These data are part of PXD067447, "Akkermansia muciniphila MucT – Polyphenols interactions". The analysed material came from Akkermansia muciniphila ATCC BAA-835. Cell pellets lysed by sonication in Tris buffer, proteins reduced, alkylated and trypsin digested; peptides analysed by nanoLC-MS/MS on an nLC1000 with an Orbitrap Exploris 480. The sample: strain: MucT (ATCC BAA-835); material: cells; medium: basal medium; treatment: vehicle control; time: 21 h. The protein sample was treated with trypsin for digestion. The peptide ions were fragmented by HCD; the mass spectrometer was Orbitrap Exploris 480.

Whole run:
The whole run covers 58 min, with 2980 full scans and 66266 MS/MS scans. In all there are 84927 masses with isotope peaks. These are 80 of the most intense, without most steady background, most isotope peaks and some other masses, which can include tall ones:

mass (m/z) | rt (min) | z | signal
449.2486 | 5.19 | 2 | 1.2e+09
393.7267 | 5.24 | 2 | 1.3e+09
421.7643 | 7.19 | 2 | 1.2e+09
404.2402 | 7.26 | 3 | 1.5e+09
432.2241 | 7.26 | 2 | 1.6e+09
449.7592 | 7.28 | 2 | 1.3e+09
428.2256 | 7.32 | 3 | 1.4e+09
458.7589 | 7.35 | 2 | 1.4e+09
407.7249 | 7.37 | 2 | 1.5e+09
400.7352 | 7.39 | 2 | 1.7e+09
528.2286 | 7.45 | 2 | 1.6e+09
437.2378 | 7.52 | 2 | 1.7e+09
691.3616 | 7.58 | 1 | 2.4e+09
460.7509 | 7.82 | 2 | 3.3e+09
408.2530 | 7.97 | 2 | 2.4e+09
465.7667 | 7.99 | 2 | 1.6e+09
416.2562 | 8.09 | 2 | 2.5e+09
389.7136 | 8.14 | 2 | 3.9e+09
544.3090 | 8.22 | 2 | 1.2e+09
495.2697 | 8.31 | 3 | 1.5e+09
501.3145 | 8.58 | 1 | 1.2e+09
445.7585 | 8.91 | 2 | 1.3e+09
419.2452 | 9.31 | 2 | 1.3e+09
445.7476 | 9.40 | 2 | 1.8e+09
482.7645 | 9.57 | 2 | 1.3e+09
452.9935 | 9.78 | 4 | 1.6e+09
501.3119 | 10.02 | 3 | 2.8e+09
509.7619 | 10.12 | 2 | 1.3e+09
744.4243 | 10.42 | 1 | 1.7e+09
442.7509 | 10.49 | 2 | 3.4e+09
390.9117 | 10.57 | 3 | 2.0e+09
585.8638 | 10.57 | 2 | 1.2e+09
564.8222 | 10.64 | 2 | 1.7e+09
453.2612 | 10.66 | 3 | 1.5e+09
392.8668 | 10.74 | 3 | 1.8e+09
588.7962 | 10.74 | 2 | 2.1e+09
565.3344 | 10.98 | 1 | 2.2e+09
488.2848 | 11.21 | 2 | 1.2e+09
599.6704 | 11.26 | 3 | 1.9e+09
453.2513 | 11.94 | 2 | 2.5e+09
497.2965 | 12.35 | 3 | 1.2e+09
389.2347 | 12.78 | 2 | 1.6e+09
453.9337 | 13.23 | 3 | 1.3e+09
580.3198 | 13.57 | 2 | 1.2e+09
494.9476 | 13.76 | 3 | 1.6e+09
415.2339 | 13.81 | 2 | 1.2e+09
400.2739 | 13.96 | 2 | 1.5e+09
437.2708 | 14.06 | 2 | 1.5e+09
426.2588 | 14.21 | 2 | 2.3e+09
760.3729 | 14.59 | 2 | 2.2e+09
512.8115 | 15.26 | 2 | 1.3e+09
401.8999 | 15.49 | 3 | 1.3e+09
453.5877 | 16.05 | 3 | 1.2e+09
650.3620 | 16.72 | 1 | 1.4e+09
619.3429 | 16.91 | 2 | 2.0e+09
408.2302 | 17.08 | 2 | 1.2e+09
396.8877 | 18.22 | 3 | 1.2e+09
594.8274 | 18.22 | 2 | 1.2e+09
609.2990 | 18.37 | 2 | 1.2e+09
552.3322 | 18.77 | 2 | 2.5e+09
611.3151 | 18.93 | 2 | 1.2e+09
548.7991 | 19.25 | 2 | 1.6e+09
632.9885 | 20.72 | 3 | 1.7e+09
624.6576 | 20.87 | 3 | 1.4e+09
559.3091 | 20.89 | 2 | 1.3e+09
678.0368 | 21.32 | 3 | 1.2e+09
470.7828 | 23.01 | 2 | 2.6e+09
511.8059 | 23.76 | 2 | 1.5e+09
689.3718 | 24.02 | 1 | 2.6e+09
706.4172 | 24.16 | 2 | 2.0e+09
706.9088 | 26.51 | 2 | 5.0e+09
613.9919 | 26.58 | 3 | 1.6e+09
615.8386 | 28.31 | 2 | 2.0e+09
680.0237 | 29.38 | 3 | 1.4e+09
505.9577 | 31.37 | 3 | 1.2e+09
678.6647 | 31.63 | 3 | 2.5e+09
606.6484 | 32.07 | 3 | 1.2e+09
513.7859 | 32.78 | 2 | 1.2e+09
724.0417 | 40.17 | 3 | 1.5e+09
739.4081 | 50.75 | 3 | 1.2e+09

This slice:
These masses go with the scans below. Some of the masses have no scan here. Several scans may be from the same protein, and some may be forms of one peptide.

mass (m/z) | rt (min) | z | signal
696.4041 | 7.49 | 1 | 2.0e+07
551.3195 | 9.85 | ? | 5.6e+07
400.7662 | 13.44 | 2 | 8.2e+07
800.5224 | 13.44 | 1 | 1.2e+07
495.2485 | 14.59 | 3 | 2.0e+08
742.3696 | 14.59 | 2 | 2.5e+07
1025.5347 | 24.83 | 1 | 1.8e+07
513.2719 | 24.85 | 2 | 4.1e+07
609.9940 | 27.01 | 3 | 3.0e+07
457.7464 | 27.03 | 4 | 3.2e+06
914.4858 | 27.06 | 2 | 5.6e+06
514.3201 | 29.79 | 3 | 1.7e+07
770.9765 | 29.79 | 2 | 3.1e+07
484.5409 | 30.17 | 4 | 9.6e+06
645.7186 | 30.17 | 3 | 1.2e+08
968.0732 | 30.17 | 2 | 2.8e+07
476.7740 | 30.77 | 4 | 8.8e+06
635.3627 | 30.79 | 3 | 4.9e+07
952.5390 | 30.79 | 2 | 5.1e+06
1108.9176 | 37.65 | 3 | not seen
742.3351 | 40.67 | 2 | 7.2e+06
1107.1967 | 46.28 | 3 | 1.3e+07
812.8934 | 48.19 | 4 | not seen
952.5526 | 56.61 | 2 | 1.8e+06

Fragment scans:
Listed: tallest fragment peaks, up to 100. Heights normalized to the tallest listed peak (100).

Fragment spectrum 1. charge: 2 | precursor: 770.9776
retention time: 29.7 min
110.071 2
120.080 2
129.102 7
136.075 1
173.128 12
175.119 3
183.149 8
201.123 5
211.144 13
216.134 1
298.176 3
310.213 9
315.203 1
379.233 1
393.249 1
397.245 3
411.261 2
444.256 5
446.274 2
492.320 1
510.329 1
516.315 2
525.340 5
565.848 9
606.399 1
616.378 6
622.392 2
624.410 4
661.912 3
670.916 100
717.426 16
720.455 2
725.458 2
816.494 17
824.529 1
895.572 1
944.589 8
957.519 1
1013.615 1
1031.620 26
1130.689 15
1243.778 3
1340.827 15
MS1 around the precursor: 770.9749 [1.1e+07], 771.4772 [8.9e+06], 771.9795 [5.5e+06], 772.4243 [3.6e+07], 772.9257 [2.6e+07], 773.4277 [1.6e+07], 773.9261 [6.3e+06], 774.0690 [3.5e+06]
Fragment assignments: 175.12 is y1 | 446.27 is y4 | 616.38 is y6 | 717.43 is y7 | 816.49 is y8 | 944.59 is y9 | 1031.62 is y10 | 516.32 is y10²⁺ | 1130.69 is y11 | 565.85 is y11²⁺ | 1243.78 is y12 | 622.39 is y12²⁺ | 1340.83 is y13 | 670.92 is y13²⁺ | 720.46 is y14²⁺ | 201.12 is b2 | 298.18 is b3 | 411.26 is b4 | 510.33 is b5 | 725.46 is b7 | 824.53 is b8 | 1013.62 is y10-H2O | 661.91 is y13-H2O²⁺ | 393.25 is b4-H2O | 492.32 is b5-H2O | 173.13 is a2 | 183.15 is PI-CO internal | 211.14 is PI internal | 216.13 is SK internal | 310.21 is VPI internal | 315.20 is VSK internal | 397.25 is PIVS internal | 525.34 is PIVSK internal | 624.41 is PIVSKV internal
Shortlist:
1) TVPIVSKVTGISLAR 99%
Protein: Carbamoyl phosphate synthase large chain (carB, B2UPH5)

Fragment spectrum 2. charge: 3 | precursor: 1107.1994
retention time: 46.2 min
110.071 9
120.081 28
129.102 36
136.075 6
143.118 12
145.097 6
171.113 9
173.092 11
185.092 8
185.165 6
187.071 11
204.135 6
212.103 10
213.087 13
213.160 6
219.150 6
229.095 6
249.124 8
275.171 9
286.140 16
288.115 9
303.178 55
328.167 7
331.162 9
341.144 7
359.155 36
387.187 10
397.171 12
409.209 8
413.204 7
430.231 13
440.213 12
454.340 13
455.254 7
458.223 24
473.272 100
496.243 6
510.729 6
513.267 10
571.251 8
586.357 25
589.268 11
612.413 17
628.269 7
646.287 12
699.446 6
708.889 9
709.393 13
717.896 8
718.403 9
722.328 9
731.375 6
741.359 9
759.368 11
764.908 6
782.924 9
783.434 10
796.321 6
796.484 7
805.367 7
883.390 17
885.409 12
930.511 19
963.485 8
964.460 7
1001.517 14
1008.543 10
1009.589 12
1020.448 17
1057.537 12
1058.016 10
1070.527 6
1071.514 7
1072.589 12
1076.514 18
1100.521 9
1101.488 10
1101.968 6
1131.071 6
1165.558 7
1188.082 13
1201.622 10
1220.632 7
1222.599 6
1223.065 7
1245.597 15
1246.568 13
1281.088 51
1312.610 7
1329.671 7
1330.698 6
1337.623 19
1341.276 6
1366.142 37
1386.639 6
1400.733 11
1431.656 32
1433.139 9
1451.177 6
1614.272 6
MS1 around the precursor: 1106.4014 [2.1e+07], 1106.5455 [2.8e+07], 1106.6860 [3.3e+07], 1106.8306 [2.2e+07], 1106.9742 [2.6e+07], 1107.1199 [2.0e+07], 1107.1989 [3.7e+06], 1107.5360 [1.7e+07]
Fragment assignments: 204.14 is y2 | 275.17 is y3 | 473.27 is y5 | 586.36 is y6 | 699.45 is y7 | 930.51 is y9 | 1072.59 is y11 | 1201.62 is y12 | 1329.67 is y13 | 1400.73 is y14 | 764.91 is y15²⁺ | 963.49 is y18²⁺ | 1057.54 is y20²⁺ | 1131.07 is y21²⁺ | 1188.08 is y22²⁺ | 1245.60 is y23²⁺ | 1281.09 is y24²⁺ | 1366.14 is y26²⁺ | 1431.66 is y27²⁺ | 173.09 is b2 | 359.16 is b4 | 458.22 is b5 | 589.27 is b6 | 646.29 is b7 | 759.37 is b8 | 129.10 is y1-H2O | 455.25 is y5-H2O | 212.10 is b3-H2O | 341.14 is b4-H2O | 440.21 is b5-H2O | 571.25 is b6-H2O | 628.27 is b7-H2O | 741.36 is b8-H2O | 145.10 is a2 | 331.16 is a4 | 430.23 is a5 | 731.38 is a8 | 143.12 is GI-CO internal | 171.11 is GI internal | 187.07 is GE internal | 286.14 is GEV internal | 387.19 is TGEV internal | 120.08 is Imm-F | 136.08 is Imm-Y
Shortlist:
1) ATGEVMGIADNFGMAYYKAQEAAGC[Propionamide]ILPTAGK 70%
Protein: Carbamoyl phosphate synthase large chain (carB, B2UPH5), if the peptide is right

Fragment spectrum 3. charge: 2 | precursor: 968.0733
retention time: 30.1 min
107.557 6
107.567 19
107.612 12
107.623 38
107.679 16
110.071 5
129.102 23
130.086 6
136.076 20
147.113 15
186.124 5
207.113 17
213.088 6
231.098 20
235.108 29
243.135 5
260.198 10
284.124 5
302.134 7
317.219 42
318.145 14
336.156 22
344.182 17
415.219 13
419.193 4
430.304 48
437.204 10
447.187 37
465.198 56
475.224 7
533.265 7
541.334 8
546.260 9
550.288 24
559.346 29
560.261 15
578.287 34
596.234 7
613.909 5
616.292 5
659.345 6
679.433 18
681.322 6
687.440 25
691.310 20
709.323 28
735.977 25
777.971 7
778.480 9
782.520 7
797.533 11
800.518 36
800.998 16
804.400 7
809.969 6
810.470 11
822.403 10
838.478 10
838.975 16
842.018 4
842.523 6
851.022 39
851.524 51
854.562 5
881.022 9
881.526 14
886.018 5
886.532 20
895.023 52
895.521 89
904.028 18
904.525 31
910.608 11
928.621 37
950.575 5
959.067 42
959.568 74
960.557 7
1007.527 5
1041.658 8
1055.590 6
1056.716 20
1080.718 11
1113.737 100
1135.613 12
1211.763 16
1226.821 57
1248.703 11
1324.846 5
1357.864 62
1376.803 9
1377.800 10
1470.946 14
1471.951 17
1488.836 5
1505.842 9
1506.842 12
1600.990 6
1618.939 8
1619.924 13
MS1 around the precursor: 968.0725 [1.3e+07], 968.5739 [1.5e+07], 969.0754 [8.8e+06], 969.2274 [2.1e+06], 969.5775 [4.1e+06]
Fragment assignments: 147.11 is y1 | 260.20 is y2 | 317.22 is y3 | 430.30 is y4 | 559.35 is y5 | 687.44 is y6 | 800.52 is y7 | 928.62 is y8 | 1056.72 is y9 | 1113.74 is y10 | 1226.82 is y11 | 613.91 is y11²⁺ | 1357.86 is y12 | 679.43 is y12²⁺ | 1470.95 is y13 | 735.98 is y13²⁺ | 851.02 is y15²⁺ | 886.53 is y16²⁺ | 235.11 is b2 | 336.16 is b3 | 465.20 is b4 | 578.29 is b5 | 709.32 is b6 | 822.40 is b7 | 1007.53 is b9 | 1135.61 is b10 | 1248.70 is b11 | 1376.80 is b12 | 1505.84 is b13 | 1618.94 is b14 | 809.97 is b14²⁺ | 838.48 is b15²⁺ | 895.02 is b16²⁺ | 129.10 is y1-H2O | 130.09 is y1-NH3 | 541.33 is y5-H2O | 782.52 is y7-H2O | 910.61 is y8-H2O | 842.02 is y15-H2O²⁺ | 318.15 is b3-H2O | 447.19 is b4-H2O | 691.31 is b6-H2O | 804.40 is b7-H2O | 886.02 is b16-H2O²⁺ | 207.11 is a2 | 437.20 is a4 | 550.29 is a5 | 959.07 is p-H2O²⁺ | 959.57 is p-NH3²⁺ | 186.12 is GK internal | 213.09 is TE-H2O internal | 231.10 is TE internal | 243.14 is EI internal | 284.12 is ATE-H2O internal | 302.13 is ATE internal | 344.18 is TEI internal | 415.22 is ATEI internal | 475.22 is TEIM internal | 136.08 is Imm-Y | 810.47 is b14²⁺ isotope | 838.98 is b15²⁺ isotope | 842.52 is y15-H2O²⁺ isotope | 851.52 is y15²⁺ isotope | 895.52 is b16²⁺ isotope | 1377.80 is b12 isotope | 1471.95 is y13 isotope | 1506.84 is b13 isotope
Shortlist:
1) YATEIMLGKKLKELGLK 99%
Protein: Carbamoyl phosphate synthase large chain (carB, B2UPH5)

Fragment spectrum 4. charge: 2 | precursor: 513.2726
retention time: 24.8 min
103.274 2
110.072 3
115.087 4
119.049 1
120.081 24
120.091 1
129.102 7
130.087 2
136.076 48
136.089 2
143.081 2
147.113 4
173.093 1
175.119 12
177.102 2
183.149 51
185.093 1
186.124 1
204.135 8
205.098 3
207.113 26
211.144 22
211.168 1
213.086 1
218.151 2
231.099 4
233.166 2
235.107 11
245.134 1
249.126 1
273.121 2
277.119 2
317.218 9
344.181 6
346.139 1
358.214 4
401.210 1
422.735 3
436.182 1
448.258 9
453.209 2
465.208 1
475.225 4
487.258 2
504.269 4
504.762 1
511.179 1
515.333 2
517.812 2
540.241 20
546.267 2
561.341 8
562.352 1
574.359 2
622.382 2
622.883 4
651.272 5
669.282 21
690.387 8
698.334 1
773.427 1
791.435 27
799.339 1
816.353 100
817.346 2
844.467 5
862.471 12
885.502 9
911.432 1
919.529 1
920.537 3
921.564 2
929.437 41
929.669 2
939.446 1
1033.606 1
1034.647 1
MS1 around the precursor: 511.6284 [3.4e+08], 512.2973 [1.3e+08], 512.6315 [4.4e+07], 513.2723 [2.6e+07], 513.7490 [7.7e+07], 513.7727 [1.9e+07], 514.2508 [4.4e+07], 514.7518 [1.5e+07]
Compared with scan 3, this peptide measures about 909.60 Da lighter. The peaks in common include that scan's b2 and y1. Moved by the same mass: that scan's y10 to 204.14 (y2 here), y11 to 317.22 (y3 here), y12 to 448.26 (y4 here), y13 to 561.34 (y5 here).
Fragment assignments: 147.11 is y1 | 204.14 is y2 | 317.22 is y3 | 448.26 is y4 | 561.34 is y5 | 690.39 is y6 | 791.44 is y7 | 862.47 is y8 | 235.11 is b2 | 129.10 is y1-H2O | 130.09 is y1-NH3 | 186.12 is y2-H2O | 773.43 is y7-H2O | 844.47 is y8-H2O | 422.74 is y8-H2O²⁺ | 207.11 is a2 | 504.27 is p-H2O²⁺ | 504.76 is p-NH3²⁺ | 344.18 is TEI internal | 475.23 is TEIM internal | 136.08 is Imm-Y
Shortlist:
1) YATEIMLGK 99%
Protein: Carbamoyl phosphate synthase large chain (carB, B2UPH5)
Probably co-isolated: PLFESYDR (2+), giving 175.12 is y1 | 211.14 is b2 | 358.21 is b3 | 453.21 is y3 | 487.26 is b4 | 540.24 is y4 | 669.28 is y5 | 816.35 is y6 | 929.44 is y7

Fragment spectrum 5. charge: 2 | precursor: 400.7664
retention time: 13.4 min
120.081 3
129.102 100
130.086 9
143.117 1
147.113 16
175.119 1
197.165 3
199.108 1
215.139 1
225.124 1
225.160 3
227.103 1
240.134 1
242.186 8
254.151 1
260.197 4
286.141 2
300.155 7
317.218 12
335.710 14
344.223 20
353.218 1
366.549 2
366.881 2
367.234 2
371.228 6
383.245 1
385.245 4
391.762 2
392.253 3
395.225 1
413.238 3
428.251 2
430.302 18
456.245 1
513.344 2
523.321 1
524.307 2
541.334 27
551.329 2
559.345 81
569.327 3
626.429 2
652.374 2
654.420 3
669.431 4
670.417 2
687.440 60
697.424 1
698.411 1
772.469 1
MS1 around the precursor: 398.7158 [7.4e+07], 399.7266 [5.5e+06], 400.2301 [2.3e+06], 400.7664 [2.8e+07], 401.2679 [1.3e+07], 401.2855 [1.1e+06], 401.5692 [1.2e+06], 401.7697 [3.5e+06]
Relative to scan 3, the neutral mass is about 1134.61 Da lighter. The peaks in common include that scan's y1, y2, y3, y4, y5 and y6. Moved by the same mass: that scan's b12 to 242.19 (b2 here), b13 to 371.23 (b3 here).
Fragment assignments: 147.11 is y1 | 260.20 is y2 | 317.22 is y3 | 430.30 is y4 | 559.35 is y5 | 687.44 is y6 | 344.22 is y6²⁺ | 242.19 is b2 | 371.23 is b3 | 541.33 is b5 | 654.42 is b6 | 129.10 is y1-H2O | 130.09 is y1-NH3 | 669.43 is y6-H2O | 670.42 is y6-NH3 | 335.71 is y6-NH3²⁺ | 225.16 is b2-NH3 | 353.22 is b3-H2O | 523.32 is b5-H2O | 524.31 is b5-NH3 | 391.76 is p-H2O²⁺ | 392.25 is p-NH3²⁺ | 300.16 is ELG internal | 413.24 is ELGL internal | 428.25 is KELG internal
Shortlist:
1) LKELGLK 98%
Protein: Carbamoyl phosphate synthase large chain (carB, B2UPH5)

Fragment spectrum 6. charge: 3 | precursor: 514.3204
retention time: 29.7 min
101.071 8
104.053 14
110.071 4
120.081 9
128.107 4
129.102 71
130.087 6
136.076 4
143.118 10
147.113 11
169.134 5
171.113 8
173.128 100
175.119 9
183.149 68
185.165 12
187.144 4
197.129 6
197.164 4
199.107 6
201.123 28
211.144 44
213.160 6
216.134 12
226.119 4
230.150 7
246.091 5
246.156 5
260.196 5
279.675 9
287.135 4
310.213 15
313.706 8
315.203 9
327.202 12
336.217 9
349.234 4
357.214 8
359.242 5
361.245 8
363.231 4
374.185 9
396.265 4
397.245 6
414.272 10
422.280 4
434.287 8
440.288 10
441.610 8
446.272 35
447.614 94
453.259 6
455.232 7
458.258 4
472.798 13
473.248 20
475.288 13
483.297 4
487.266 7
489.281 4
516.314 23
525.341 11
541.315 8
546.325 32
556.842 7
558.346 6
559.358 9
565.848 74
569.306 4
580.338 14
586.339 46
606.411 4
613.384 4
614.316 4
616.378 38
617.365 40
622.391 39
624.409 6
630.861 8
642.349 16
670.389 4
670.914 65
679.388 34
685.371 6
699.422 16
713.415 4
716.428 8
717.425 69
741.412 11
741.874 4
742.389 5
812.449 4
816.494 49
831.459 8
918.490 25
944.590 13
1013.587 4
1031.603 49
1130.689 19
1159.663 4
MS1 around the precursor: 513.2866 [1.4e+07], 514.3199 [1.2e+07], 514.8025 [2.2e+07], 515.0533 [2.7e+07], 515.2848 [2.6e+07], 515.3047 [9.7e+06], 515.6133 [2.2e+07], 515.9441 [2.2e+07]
The same neutral mass as scan 1, in a different charge state and at about the same time. Shared peaks include that scan's y7, y8, y9, y10²⁺, y11, y11²⁺, y12²⁺ and y13²⁺.
Fragment assignments: 175.12 is y1 | 246.16 is y2 | 359.24 is y3 | 446.27 is y4 | 559.36 is y5 | 616.38 is y6 | 717.43 is y7 | 816.49 is y8 | 944.59 is y9 | 472.80 is y9²⁺ | 516.31 is y10²⁺ | 1130.69 is y11 | 565.85 is y11²⁺ | 622.39 is y12²⁺ | 670.91 is y13²⁺ | 447.61 is y13³⁺ | 201.12 is b2 | 363.23 is b7²⁺ | 556.84 is y11-H2O²⁺ | 613.38 is y12-H2O²⁺ | 173.13 is a2 | 143.12 is GI-CO internal | 169.13 is VP-CO internal | 171.11 is GI internal | 183.15 is PI-CO internal | 185.17 is IV-CO internal | 197.13 is VP internal | 211.14 is PI internal | 213.16 is IV internal | 216.13 is SK internal | 310.21 is VPI internal | 315.20 is VSK internal | 397.25 is PIVS internal | 414.27 is VSKV internal | 525.34 is PIVSK internal | 624.41 is PIVSKV internal
Shortlist:
1) TVPIVSKVTGISLAR 99%
Protein: Carbamoyl phosphate synthase large chain (carB, B2UPH5)
Probably co-isolated: MNKVLIPTKLSDVAANTLK (4+), giving 147.11 is y1 | 246.09 is b2 | 260.20 is y2 | 361.25 is y3 | 374.19 is b3 | 475.29 is y4 | 546.33 is y5 | 586.34 is b5 | 617.37 is y6 | 699.42 is b6 | 716.43 is y7 | 831.46 is y8 | 918.49 is y9 | 1159.66 is y11

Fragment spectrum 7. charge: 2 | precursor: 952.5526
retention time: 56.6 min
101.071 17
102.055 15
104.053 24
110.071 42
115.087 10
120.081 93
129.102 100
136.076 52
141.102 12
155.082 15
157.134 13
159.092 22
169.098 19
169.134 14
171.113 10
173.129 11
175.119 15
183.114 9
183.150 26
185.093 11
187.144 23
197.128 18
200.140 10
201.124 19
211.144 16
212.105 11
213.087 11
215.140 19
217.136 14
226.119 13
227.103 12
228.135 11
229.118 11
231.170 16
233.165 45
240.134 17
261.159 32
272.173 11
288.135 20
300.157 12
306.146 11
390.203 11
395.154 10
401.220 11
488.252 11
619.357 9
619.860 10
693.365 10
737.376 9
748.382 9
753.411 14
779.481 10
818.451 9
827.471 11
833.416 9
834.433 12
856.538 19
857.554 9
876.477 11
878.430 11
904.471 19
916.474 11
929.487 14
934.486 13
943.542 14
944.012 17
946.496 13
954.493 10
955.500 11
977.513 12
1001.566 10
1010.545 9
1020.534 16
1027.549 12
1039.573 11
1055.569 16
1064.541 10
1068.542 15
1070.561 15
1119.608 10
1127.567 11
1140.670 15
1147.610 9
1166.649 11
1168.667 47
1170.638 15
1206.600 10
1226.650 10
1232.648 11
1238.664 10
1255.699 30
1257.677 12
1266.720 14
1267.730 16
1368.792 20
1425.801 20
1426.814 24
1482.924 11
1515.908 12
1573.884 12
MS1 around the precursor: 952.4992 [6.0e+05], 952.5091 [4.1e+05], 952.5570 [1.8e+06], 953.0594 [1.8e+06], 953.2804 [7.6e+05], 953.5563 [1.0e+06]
Fragment assignments: 231.17 is y2 | 261.16 is b2 | 390.20 is b3 | 827.47 is b7 | 1055.57 is b9 | 1168.67 is b10 | 1255.70 is b11 | 1368.79 is b12 | 1425.80 is b13 | 1238.66 is b11-NH3 | 619.36 is b11-H2O²⁺ | 233.17 is a2 | 1140.67 is a10 | 943.54 is p-H2O²⁺ | 288.14 is GFT-H2O internal | 306.15 is GFT internal | 102.06 is Imm-E | 120.08 is Imm-F | 619.86 is b11-H2O²⁺ isotope | 1426.81 is b13 isotope
Shortlist:
1) FIEPIARDLISLGFTIV 99%
Protein: Carbamoyl phosphate synthase large chain (carB, B2UPH5)

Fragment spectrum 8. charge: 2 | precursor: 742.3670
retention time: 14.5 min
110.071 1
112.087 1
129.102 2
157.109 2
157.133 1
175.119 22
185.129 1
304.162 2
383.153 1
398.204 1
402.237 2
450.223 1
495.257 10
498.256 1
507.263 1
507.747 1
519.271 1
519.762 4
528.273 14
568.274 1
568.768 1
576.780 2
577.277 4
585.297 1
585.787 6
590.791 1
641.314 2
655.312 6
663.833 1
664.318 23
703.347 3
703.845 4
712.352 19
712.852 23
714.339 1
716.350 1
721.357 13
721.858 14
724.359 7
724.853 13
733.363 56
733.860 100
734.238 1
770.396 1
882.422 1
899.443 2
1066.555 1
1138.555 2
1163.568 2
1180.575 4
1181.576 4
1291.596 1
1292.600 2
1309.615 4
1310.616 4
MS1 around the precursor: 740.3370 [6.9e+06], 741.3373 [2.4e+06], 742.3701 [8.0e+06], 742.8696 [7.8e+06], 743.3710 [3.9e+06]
Fragment assignments: 175.12 is y1 | 304.16 is y2 | 770.40 is y5 | 899.44 is y6 | 450.22 is y6²⁺ | 528.27 is y7²⁺ | 585.79 is y8²⁺ | 185.13 is b2 | 585.30 is b5 | 714.34 is b6 | 1180.58 is b9 | 590.79 is b9²⁺ | 1309.62 is b10 | 655.31 is b10²⁺ | 157.11 is y1-H2O | 519.27 is y7-H2O²⁺ | 519.76 is y7-NH3²⁺ | 576.78 is y8-H2O²⁺ | 577.28 is y8-NH3²⁺ | 568.27 is b5-NH3 | 1291.60 is b10-H2O | 1292.60 is b10-NH3 | 157.13 is a2 | 733.36 is p-H2O²⁺ | 733.86 is p-NH3²⁺ | 112.09 is Imm-R-NH3 | 1181.58 is b9 isotope | 1310.62 is b10 isotope
Shortlist:
1) LAEDREYFRER 99%
Protein: Carbamoyl phosphate synthase large chain (carB, B2UPH5)

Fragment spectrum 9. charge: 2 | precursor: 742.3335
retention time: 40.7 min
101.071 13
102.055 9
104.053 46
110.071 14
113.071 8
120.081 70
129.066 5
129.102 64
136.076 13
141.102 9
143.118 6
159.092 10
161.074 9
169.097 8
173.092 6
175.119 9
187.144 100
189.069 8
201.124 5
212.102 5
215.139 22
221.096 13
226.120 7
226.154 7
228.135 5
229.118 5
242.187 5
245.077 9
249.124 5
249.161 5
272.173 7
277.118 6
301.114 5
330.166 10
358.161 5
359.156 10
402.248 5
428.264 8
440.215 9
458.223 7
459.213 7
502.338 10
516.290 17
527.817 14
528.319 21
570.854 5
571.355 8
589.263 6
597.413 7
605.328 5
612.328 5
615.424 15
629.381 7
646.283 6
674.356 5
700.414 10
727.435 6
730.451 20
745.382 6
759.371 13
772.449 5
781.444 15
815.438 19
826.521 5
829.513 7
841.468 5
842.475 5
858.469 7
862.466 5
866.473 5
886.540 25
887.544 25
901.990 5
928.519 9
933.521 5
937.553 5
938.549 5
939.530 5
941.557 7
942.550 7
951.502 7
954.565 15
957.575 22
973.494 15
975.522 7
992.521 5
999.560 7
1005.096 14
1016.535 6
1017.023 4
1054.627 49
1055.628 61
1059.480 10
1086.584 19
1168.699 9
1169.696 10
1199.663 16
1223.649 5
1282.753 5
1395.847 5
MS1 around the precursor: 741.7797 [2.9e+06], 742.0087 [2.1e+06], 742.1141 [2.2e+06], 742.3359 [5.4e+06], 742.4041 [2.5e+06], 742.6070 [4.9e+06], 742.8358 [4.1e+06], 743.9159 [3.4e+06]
Fragment assignments: 221.10 is y2 | 173.09 is b2 | 359.16 is b4 | 458.22 is b5 | 589.26 is b6 | 646.28 is b7 | 759.37 is b8 | 1059.48 is b11 | 212.10 is b3-H2O | 440.22 is b5-H2O | 102.06 is Imm-E | 104.05 is Imm-M | 120.08 is Imm-F
Shortlist:
1) ATGEVMGIADNFGMA 90%
Protein: Carbamoyl phosphate synthase large chain (carB, B2UPH5)

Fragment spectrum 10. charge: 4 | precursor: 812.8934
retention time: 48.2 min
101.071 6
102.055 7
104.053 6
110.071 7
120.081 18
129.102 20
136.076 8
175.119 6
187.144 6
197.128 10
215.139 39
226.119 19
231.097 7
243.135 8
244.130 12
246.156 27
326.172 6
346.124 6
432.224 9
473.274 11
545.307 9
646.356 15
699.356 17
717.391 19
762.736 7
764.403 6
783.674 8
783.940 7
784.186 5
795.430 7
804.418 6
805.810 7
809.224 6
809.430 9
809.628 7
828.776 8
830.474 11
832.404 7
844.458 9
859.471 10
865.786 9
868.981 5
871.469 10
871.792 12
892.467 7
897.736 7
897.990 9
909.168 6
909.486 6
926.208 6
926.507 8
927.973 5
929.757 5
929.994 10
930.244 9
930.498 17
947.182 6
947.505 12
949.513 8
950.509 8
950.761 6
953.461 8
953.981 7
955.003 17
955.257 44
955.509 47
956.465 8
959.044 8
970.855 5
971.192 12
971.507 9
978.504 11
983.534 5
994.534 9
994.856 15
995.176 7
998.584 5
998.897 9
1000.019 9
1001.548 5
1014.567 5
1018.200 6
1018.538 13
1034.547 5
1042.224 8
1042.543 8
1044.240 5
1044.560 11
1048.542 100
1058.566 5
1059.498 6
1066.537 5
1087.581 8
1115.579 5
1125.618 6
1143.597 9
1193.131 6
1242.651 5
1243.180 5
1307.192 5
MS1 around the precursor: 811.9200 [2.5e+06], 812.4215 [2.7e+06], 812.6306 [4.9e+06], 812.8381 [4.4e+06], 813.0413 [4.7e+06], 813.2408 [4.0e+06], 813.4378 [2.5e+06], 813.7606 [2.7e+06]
Fragment assignments: 473.27 is y5 | 859.47 is y9 | 930.50 is y10 | 1001.55 is y11 | 892.47 is y17²⁺ | 927.97 is y18²⁺ | 1059.50 is b11 | 129.10 is y1-H2O | 983.53 is y11-H2O | 101.07 is Imm-Q | 102.06 is Imm-E | 104.05 is Imm-M | 120.08 is Imm-F | 136.08 is Imm-Y
Shortlist:
1) ATGEVMGIADNFGMAYYKAQEAAGCILPTAGK 60%
Protein: Carbamoyl phosphate synthase large chain (carB, B2UPH5), if the peptide is right

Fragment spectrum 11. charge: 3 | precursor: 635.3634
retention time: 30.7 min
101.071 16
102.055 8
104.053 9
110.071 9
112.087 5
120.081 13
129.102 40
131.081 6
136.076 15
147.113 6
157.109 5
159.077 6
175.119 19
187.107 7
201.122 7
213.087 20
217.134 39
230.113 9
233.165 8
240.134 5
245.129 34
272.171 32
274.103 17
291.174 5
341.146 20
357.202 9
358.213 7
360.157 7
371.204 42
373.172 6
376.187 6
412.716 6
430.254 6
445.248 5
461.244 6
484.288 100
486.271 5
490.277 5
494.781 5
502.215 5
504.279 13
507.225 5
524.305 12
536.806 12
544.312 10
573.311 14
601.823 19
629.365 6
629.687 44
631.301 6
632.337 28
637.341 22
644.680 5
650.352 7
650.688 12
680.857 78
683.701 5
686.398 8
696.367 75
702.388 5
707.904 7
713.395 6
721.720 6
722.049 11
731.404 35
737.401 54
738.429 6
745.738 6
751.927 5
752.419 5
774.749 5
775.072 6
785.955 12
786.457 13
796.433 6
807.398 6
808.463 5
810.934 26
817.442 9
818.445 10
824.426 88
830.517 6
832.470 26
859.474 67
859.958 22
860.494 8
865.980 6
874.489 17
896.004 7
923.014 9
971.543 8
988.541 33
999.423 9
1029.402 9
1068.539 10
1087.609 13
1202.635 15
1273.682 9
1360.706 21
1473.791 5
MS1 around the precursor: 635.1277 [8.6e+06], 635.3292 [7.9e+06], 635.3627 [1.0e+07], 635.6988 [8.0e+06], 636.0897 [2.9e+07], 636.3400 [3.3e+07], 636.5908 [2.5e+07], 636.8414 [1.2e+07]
Fragment assignments: 175.12 is y1 | 832.47 is y8 | 494.78 is y9²⁺ | 707.90 is y13²⁺ | 874.49 is y16²⁺ | 490.28 is b4 | 686.40 is b6 | 817.44 is b7 | 536.81 is b9²⁺ | 702.39 is b12²⁺ | 751.93 is b13²⁺ | 808.46 is b14²⁺ | 157.11 is y1-H2O | 484.29 is y5-NH3 | 971.54 is y9-NH3 | 486.27 is y9-NH3²⁺ | 865.98 is y16-NH3²⁺ | 629.37 is p-H2O³⁺ | 629.69 is p-NH3³⁺ | 544.31 is PSFVL internal | 104.05 is Imm-M | 112.09 is Imm-R-NH3 | 120.08 is Imm-F | 136.08 is Imm-Y | 818.45 is b7 isotope
Shortlist:
1) RIGYPVMVRPSFVLGGR 99%
Protein: Carbamoyl phosphate synthase large chain (carB, B2UPH5)
Probably co-isolated: RVDIPDQPFISADVEKVQTVER (4+), giving 371.20 is b3 | 504.28 is y4 | 632.34 is y5 | 696.37 is b6 | 731.40 is y6 | 824.43 is b7 | 988.54 is y8 | 1087.61 is y9 | 1202.64 is y10 | 1273.68 is y11 | 1360.71 is y12 | 1473.79 is y13

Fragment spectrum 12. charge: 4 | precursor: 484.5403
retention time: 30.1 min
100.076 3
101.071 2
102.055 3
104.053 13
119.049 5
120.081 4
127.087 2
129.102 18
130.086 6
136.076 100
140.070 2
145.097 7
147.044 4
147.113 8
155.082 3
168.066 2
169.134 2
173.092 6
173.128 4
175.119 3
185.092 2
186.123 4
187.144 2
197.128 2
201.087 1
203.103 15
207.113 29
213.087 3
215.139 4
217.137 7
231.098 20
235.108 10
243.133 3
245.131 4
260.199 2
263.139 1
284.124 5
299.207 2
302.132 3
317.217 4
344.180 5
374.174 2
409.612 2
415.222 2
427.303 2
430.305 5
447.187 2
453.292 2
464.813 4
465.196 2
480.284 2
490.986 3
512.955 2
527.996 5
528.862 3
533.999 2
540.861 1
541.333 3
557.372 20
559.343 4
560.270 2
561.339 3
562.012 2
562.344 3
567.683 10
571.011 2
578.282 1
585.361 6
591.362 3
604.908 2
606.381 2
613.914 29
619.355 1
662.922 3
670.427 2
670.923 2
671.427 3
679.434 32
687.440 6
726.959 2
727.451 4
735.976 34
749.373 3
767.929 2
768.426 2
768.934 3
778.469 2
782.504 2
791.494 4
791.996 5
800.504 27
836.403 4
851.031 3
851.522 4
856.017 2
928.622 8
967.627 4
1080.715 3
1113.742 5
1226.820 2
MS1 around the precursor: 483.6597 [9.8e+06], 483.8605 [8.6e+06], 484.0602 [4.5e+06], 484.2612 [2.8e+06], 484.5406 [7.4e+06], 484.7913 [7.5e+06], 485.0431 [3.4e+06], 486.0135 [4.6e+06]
The same neutral mass as scan 3, in a different charge state and at about the same time. Recurring here: scan 3's y5, y6, y8, y10, y11, y11²⁺, y12²⁺ and y13²⁺.
Fragment assignments: 147.11 is y1 | 260.20 is y2 | 317.22 is y3 | 430.31 is y4 | 559.34 is y5 | 687.44 is y6 | 928.62 is y8 | 464.81 is y8²⁺ | 528.86 is y9²⁺ | 1113.74 is y10 | 557.37 is y10²⁺ | 1226.82 is y11 | 613.91 is y11²⁺ | 409.61 is y11³⁺ | 679.43 is y12²⁺ | 453.29 is y12³⁺ | 735.98 is y13²⁺ | 490.99 is y13³⁺ | 800.50 is y14²⁺ | 534.00 is y14³⁺ | 567.68 is y15³⁺ | 591.36 is y16³⁺ | 235.11 is b2 | 465.20 is b4 | 578.28 is b5 | 129.10 is y1-H2O | 130.09 is y1-NH3 | 299.21 is y3-H2O | 541.33 is y5-H2O | 604.91 is y11-H2O²⁺ | 670.92 is y12-NH3²⁺ | 791.49 is y14-H2O²⁺ | 447.19 is b4-H2O | 560.27 is b5-H2O | 207.11 is a2 | 480.28 is p-NH3⁴⁺ | 145.10 is AT-CO internal | 155.08 is AT-H2O internal | 173.09 is AT internal | 186.12 is GK internal | 203.10 is TE-CO internal | 213.09 is TE-H2O internal | 215.14 is EI-CO internal | 217.14 is IM-CO internal | 231.10 is TE internal | 243.13 is EI internal | 245.13 is IM internal | 344.18 is TEI internal | 374.17 is EIM internal | 415.22 is ATEI internal | 427.30 is LGKK internal | 102.06 is Imm-E | 104.05 is Imm-M | 136.08 is Imm-Y | 671.43 is y12-NH3²⁺ isotope | 792.00 is y14-H2O²⁺ isotope
Shortlist:
1) YATEIMLGKKLKELGLK 99%
Protein: Carbamoyl phosphate synthase large chain (carB, B2UPH5)

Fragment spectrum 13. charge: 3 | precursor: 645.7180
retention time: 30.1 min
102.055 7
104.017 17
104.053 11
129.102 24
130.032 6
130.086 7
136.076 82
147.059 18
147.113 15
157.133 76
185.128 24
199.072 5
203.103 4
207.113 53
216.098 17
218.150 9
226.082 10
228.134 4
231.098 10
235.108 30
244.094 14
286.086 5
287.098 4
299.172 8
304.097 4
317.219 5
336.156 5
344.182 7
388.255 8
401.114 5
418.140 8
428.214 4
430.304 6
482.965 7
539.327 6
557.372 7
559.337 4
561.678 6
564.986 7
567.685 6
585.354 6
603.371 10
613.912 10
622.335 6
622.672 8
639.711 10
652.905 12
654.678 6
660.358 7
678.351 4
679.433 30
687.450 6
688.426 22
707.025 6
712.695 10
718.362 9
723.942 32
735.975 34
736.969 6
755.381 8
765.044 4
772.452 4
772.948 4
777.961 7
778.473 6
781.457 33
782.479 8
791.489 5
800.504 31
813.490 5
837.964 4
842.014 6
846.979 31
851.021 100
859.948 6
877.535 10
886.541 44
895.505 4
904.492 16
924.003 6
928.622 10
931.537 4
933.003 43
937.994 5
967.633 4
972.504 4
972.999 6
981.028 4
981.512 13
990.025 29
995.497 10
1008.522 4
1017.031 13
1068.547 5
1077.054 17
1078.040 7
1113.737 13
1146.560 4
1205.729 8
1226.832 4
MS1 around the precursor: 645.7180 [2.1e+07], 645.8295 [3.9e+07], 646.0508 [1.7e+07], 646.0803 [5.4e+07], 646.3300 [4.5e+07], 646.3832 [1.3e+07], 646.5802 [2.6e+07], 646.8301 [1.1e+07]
The same neutral mass as scan 12, in a different charge state and at about the same time. The peaks in common include scan 12's y10, y10²⁺, y11, y11²⁺, y12²⁺, y13²⁺, y14²⁺ and y15³⁺.
Fragment assignments: 147.11 is y1 | 317.22 is y3 | 430.30 is y4 | 687.45 is y6 | 928.62 is y8 | 1113.74 is y10 | 557.37 is y10²⁺ | 1226.83 is y11 | 613.91 is y11²⁺ | 679.43 is y12²⁺ | 735.98 is y13²⁺ | 800.50 is y14²⁺ | 851.02 is y15²⁺ | 567.69 is y15³⁺ | 886.54 is y16²⁺ | 235.11 is b2 | 336.16 is b3 | 129.10 is y1-H2O | 130.09 is y1-NH3 | 791.49 is y14-H2O²⁺ | 842.01 is y15-H2O²⁺ | 877.54 is y16-H2O²⁺ | 207.11 is a2 | 639.71 is p-H2O³⁺ | 203.10 is TE-CO internal | 231.10 is TE internal | 344.18 is TEI internal | 102.06 is Imm-E | 104.05 is Imm-M | 136.08 is Imm-Y
Shortlist:
1) YATEIMLGKKLKELGLK 99%
Protein: Carbamoyl phosphate synthase large chain (carB, B2UPH5)

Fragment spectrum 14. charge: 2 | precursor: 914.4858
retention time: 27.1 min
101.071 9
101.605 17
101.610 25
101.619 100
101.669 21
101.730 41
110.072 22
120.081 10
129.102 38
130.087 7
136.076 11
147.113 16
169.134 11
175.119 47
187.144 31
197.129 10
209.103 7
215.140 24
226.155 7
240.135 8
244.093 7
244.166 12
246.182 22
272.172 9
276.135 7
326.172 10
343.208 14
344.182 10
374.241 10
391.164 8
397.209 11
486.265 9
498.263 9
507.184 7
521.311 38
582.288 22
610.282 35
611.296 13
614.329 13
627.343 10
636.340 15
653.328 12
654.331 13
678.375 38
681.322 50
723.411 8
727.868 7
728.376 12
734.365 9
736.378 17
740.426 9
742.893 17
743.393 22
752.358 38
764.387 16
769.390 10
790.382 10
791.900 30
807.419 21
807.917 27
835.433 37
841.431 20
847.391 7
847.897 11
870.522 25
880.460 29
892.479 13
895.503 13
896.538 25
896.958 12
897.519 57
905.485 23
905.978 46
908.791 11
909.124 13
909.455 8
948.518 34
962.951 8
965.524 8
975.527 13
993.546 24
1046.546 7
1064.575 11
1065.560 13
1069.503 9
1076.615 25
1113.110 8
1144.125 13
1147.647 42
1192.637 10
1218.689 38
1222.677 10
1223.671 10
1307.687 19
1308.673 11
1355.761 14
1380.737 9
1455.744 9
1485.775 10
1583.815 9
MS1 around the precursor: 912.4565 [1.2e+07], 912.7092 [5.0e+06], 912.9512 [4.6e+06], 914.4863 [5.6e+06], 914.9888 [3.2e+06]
Fragment assignments: 147.11 is y1 | 246.18 is y2 | 374.24 is y3 | 521.31 is y4 | 636.34 is y5 | 764.39 is y6 | 835.43 is y7 | 948.52 is y8 | 1076.62 is y9 | 1147.65 is y10 | 1218.69 is y11 | 1355.76 is y12 | 678.38 is y12²⁺ | 742.89 is y13²⁺ | 807.42 is y14²⁺ | 215.14 is b2 | 344.18 is b3 | 610.28 is b5 | 681.32 is b6 | 752.36 is b7 | 880.46 is b8 | 993.55 is b9 | 1064.58 is b10 | 1192.64 is b11 | 654.33 is b12²⁺ | 727.87 is b13²⁺ | 791.90 is b14²⁺ | 841.43 is b15²⁺ | 129.10 is y1-H2O | 130.09 is y1-NH3 | 197.13 is b2-H2O | 326.17 is b3-H2O | 975.53 is b9-H2O | 187.14 is a2 | 582.29 is a5 | 653.33 is a6 | 905.49 is p-H2O²⁺ | 905.98 is p-NH3²⁺ | 209.10 is HA internal | 244.09 is QD internal | 276.14 is FQ internal | 391.16 is QDF internal | 101.07 is Imm-Q | 110.07 is Imm-H | 120.08 is Imm-F | 743.39 is y13²⁺ isotope | 807.92 is y14²⁺ isotope
Shortlist:
1) TIEEHAAKIAQDFQVK 99%
Protein: Carbamoyl phosphate synthase large chain (carB, B2UPH5)

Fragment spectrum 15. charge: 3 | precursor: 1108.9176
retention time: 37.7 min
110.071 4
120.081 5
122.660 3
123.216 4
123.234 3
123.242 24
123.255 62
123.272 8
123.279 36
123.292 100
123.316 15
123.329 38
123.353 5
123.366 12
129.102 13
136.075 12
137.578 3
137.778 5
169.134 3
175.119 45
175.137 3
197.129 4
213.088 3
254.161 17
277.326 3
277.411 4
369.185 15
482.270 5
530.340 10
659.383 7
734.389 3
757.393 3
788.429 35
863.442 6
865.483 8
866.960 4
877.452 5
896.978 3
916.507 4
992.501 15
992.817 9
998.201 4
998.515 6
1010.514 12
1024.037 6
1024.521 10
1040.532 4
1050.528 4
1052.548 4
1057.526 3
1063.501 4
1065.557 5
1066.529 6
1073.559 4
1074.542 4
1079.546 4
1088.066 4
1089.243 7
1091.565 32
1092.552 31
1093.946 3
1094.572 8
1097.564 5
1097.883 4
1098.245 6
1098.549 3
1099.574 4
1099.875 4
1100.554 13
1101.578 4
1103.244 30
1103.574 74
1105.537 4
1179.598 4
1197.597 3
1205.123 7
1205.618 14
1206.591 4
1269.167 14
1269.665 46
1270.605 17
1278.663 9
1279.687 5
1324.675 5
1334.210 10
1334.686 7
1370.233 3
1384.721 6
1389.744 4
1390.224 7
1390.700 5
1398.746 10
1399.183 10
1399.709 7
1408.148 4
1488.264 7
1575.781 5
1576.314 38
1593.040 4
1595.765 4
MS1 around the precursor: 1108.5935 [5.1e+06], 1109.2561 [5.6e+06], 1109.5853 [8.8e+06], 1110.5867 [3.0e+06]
Fragment assignments: 175.12 is y1 | 530.34 is y4 | 659.38 is y5 | 788.43 is y6 | 1066.53 is y8 | 1179.60 is y9 | 1278.66 is y10 | 1595.77 is y13 | 1205.12 is y21²⁺ | 916.51 is b8 | 865.48 is b16²⁺ | 1024.04 is b19²⁺ | 1073.56 is b20²⁺ | 1269.17 is b23²⁺ | 1575.78 is b28²⁺ | 1390.70 is y11-NH3 | 1324.68 is b24-H2O²⁺ | 1103.24 is p-NH3³⁺ | 120.08 is Imm-F | 136.08 is Imm-Y | 1103.57 is p-NH3³⁺ isotope | 1205.62 is y21²⁺ isotope
Shortlist:
1) IGYPVMVRPSFVLGGRGMEVIYDEENLKR 90%
Protein: Carbamoyl phosphate synthase large chain (carB, B2UPH5)

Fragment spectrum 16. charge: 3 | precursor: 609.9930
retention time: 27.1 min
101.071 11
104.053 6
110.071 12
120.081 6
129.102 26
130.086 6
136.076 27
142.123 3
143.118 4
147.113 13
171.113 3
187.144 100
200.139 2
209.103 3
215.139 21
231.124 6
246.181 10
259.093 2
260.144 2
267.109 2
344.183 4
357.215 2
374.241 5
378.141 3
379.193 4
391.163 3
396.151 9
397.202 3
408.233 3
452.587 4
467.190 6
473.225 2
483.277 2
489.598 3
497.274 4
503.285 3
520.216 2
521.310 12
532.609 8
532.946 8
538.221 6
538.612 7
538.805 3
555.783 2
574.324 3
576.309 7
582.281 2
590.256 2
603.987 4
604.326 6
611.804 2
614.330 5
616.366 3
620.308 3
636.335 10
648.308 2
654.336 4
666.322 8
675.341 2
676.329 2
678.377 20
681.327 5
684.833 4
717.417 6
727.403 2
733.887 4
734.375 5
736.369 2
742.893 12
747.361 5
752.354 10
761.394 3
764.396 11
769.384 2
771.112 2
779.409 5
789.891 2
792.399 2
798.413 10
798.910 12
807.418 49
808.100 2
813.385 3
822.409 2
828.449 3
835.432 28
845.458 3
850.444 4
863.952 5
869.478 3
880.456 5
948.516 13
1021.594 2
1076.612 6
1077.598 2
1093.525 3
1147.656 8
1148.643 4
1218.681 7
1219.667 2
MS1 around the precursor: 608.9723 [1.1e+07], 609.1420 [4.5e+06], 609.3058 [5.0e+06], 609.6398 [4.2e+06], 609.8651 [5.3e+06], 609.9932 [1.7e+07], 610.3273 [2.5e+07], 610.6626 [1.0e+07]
The same neutral mass as scan 14, in a different charge state and at about the same time. The peaks in common include that scan's y7, y8, y9, y10, y11, y12²⁺, y13²⁺ and y14²⁺.
Fragment assignments: 147.11 is y1 | 246.18 is y2 | 374.24 is y3 | 521.31 is y4 | 636.34 is y5 | 764.40 is y6 | 835.43 is y7 | 948.52 is y8 | 1076.61 is y9 | 538.81 is y9²⁺ | 1147.66 is y10 | 574.32 is y10²⁺ | 1218.68 is y11 | 678.38 is y12²⁺ | 742.89 is y13²⁺ | 807.42 is y14²⁺ | 538.61 is y14³⁺ | 863.95 is y15²⁺ | 576.31 is y15³⁺ | 215.14 is b2 | 344.18 is b3 | 473.23 is b4 | 681.33 is b6 | 752.35 is b7 | 880.46 is b8 | 497.27 is b9²⁺ | 654.34 is b12²⁺ | 129.10 is y1-H2O | 130.09 is y1-NH3 | 357.22 is y3-NH3 | 747.36 is y6-NH3 | 733.89 is y13-H2O²⁺ | 734.38 is y13-NH3²⁺ | 798.41 is y14-H2O²⁺ | 798.91 is y14-NH3²⁺ | 187.14 is a2 | 603.99 is p-H2O³⁺ | 604.33 is p-NH3³⁺ | 200.14 is AK internal | 209.10 is HA internal | 259.09 is EE internal | 267.11 is EH internal | 378.14 is EEH-H2O internal | 391.16 is QDF internal | 396.15 is EEH internal | 408.23 is HAAK internal | 467.19 is EEHA internal | 101.07 is Imm-Q | 110.07 is Imm-H | 120.08 is Imm-F
Shortlist:
1) TIEEHAAKIAQDFQVK 99%
Protein: Carbamoyl phosphate synthase large chain (carB, B2UPH5)

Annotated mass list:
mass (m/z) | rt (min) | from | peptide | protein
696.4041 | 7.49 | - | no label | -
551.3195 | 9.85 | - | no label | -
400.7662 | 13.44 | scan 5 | LKELGLK | carB
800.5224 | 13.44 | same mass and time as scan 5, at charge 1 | LKELGLK | carB
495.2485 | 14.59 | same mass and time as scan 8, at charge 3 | LAEDREYFRER | carB
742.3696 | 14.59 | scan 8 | LAEDREYFRER | carB
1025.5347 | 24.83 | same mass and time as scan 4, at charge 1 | YATEIMLGK | carB
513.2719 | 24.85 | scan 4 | YATEIMLGK | carB
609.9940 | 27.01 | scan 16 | TIEEHAAKIAQDFQVK | carB
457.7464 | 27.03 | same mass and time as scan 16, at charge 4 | TIEEHAAKIAQDFQVK | carB
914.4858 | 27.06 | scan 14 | TIEEHAAKIAQDFQVK | carB
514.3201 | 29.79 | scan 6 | TVPIVSKVTGISLAR | carB
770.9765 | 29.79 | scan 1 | TVPIVSKVTGISLAR | carB
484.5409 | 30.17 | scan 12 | YATEIMLGKKLKELGLK | carB
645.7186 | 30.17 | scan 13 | YATEIMLGKKLKELGLK | carB
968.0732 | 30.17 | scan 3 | YATEIMLGKKLKELGLK | carB
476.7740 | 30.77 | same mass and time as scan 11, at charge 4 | RIGYPVMVRPSFVLGGR | carB
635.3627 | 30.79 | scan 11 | RIGYPVMVRPSFVLGGR | carB
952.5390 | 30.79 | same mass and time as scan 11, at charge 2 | RIGYPVMVRPSFVLGGR | carB
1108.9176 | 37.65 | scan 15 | IGYPVMVRPSFVLGGRGMEVIYDEENLKR | carB
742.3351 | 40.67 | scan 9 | ATGEVMGIADNFGMA | carB
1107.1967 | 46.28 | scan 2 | ATGEVMGIADNFGMAYYKAQEAAGC[Propionamide]ILPTAGK (uncertain) | carB, if the peptide is right
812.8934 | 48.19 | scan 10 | ATGEVMGIADNFGMAYYKAQEAAGCILPTAGK (uncertain) | carB, if the peptide is right
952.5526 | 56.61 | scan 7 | FIEPIARDLISLGFTIV | carB

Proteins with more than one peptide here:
- Scans 1, 3, 4, 5, 6, 7, 8, 9, 11, 12, 13, 14, 15 and 16: 10 peptides of Carbamoyl phosphate synthase large chain (carB, B2UPH5). These scans cover residues 664-674, 700-729, 801-816, 842-873, 905-919 and 948-964 of its 1064 residues. Scans 2 and 10 may belong here too.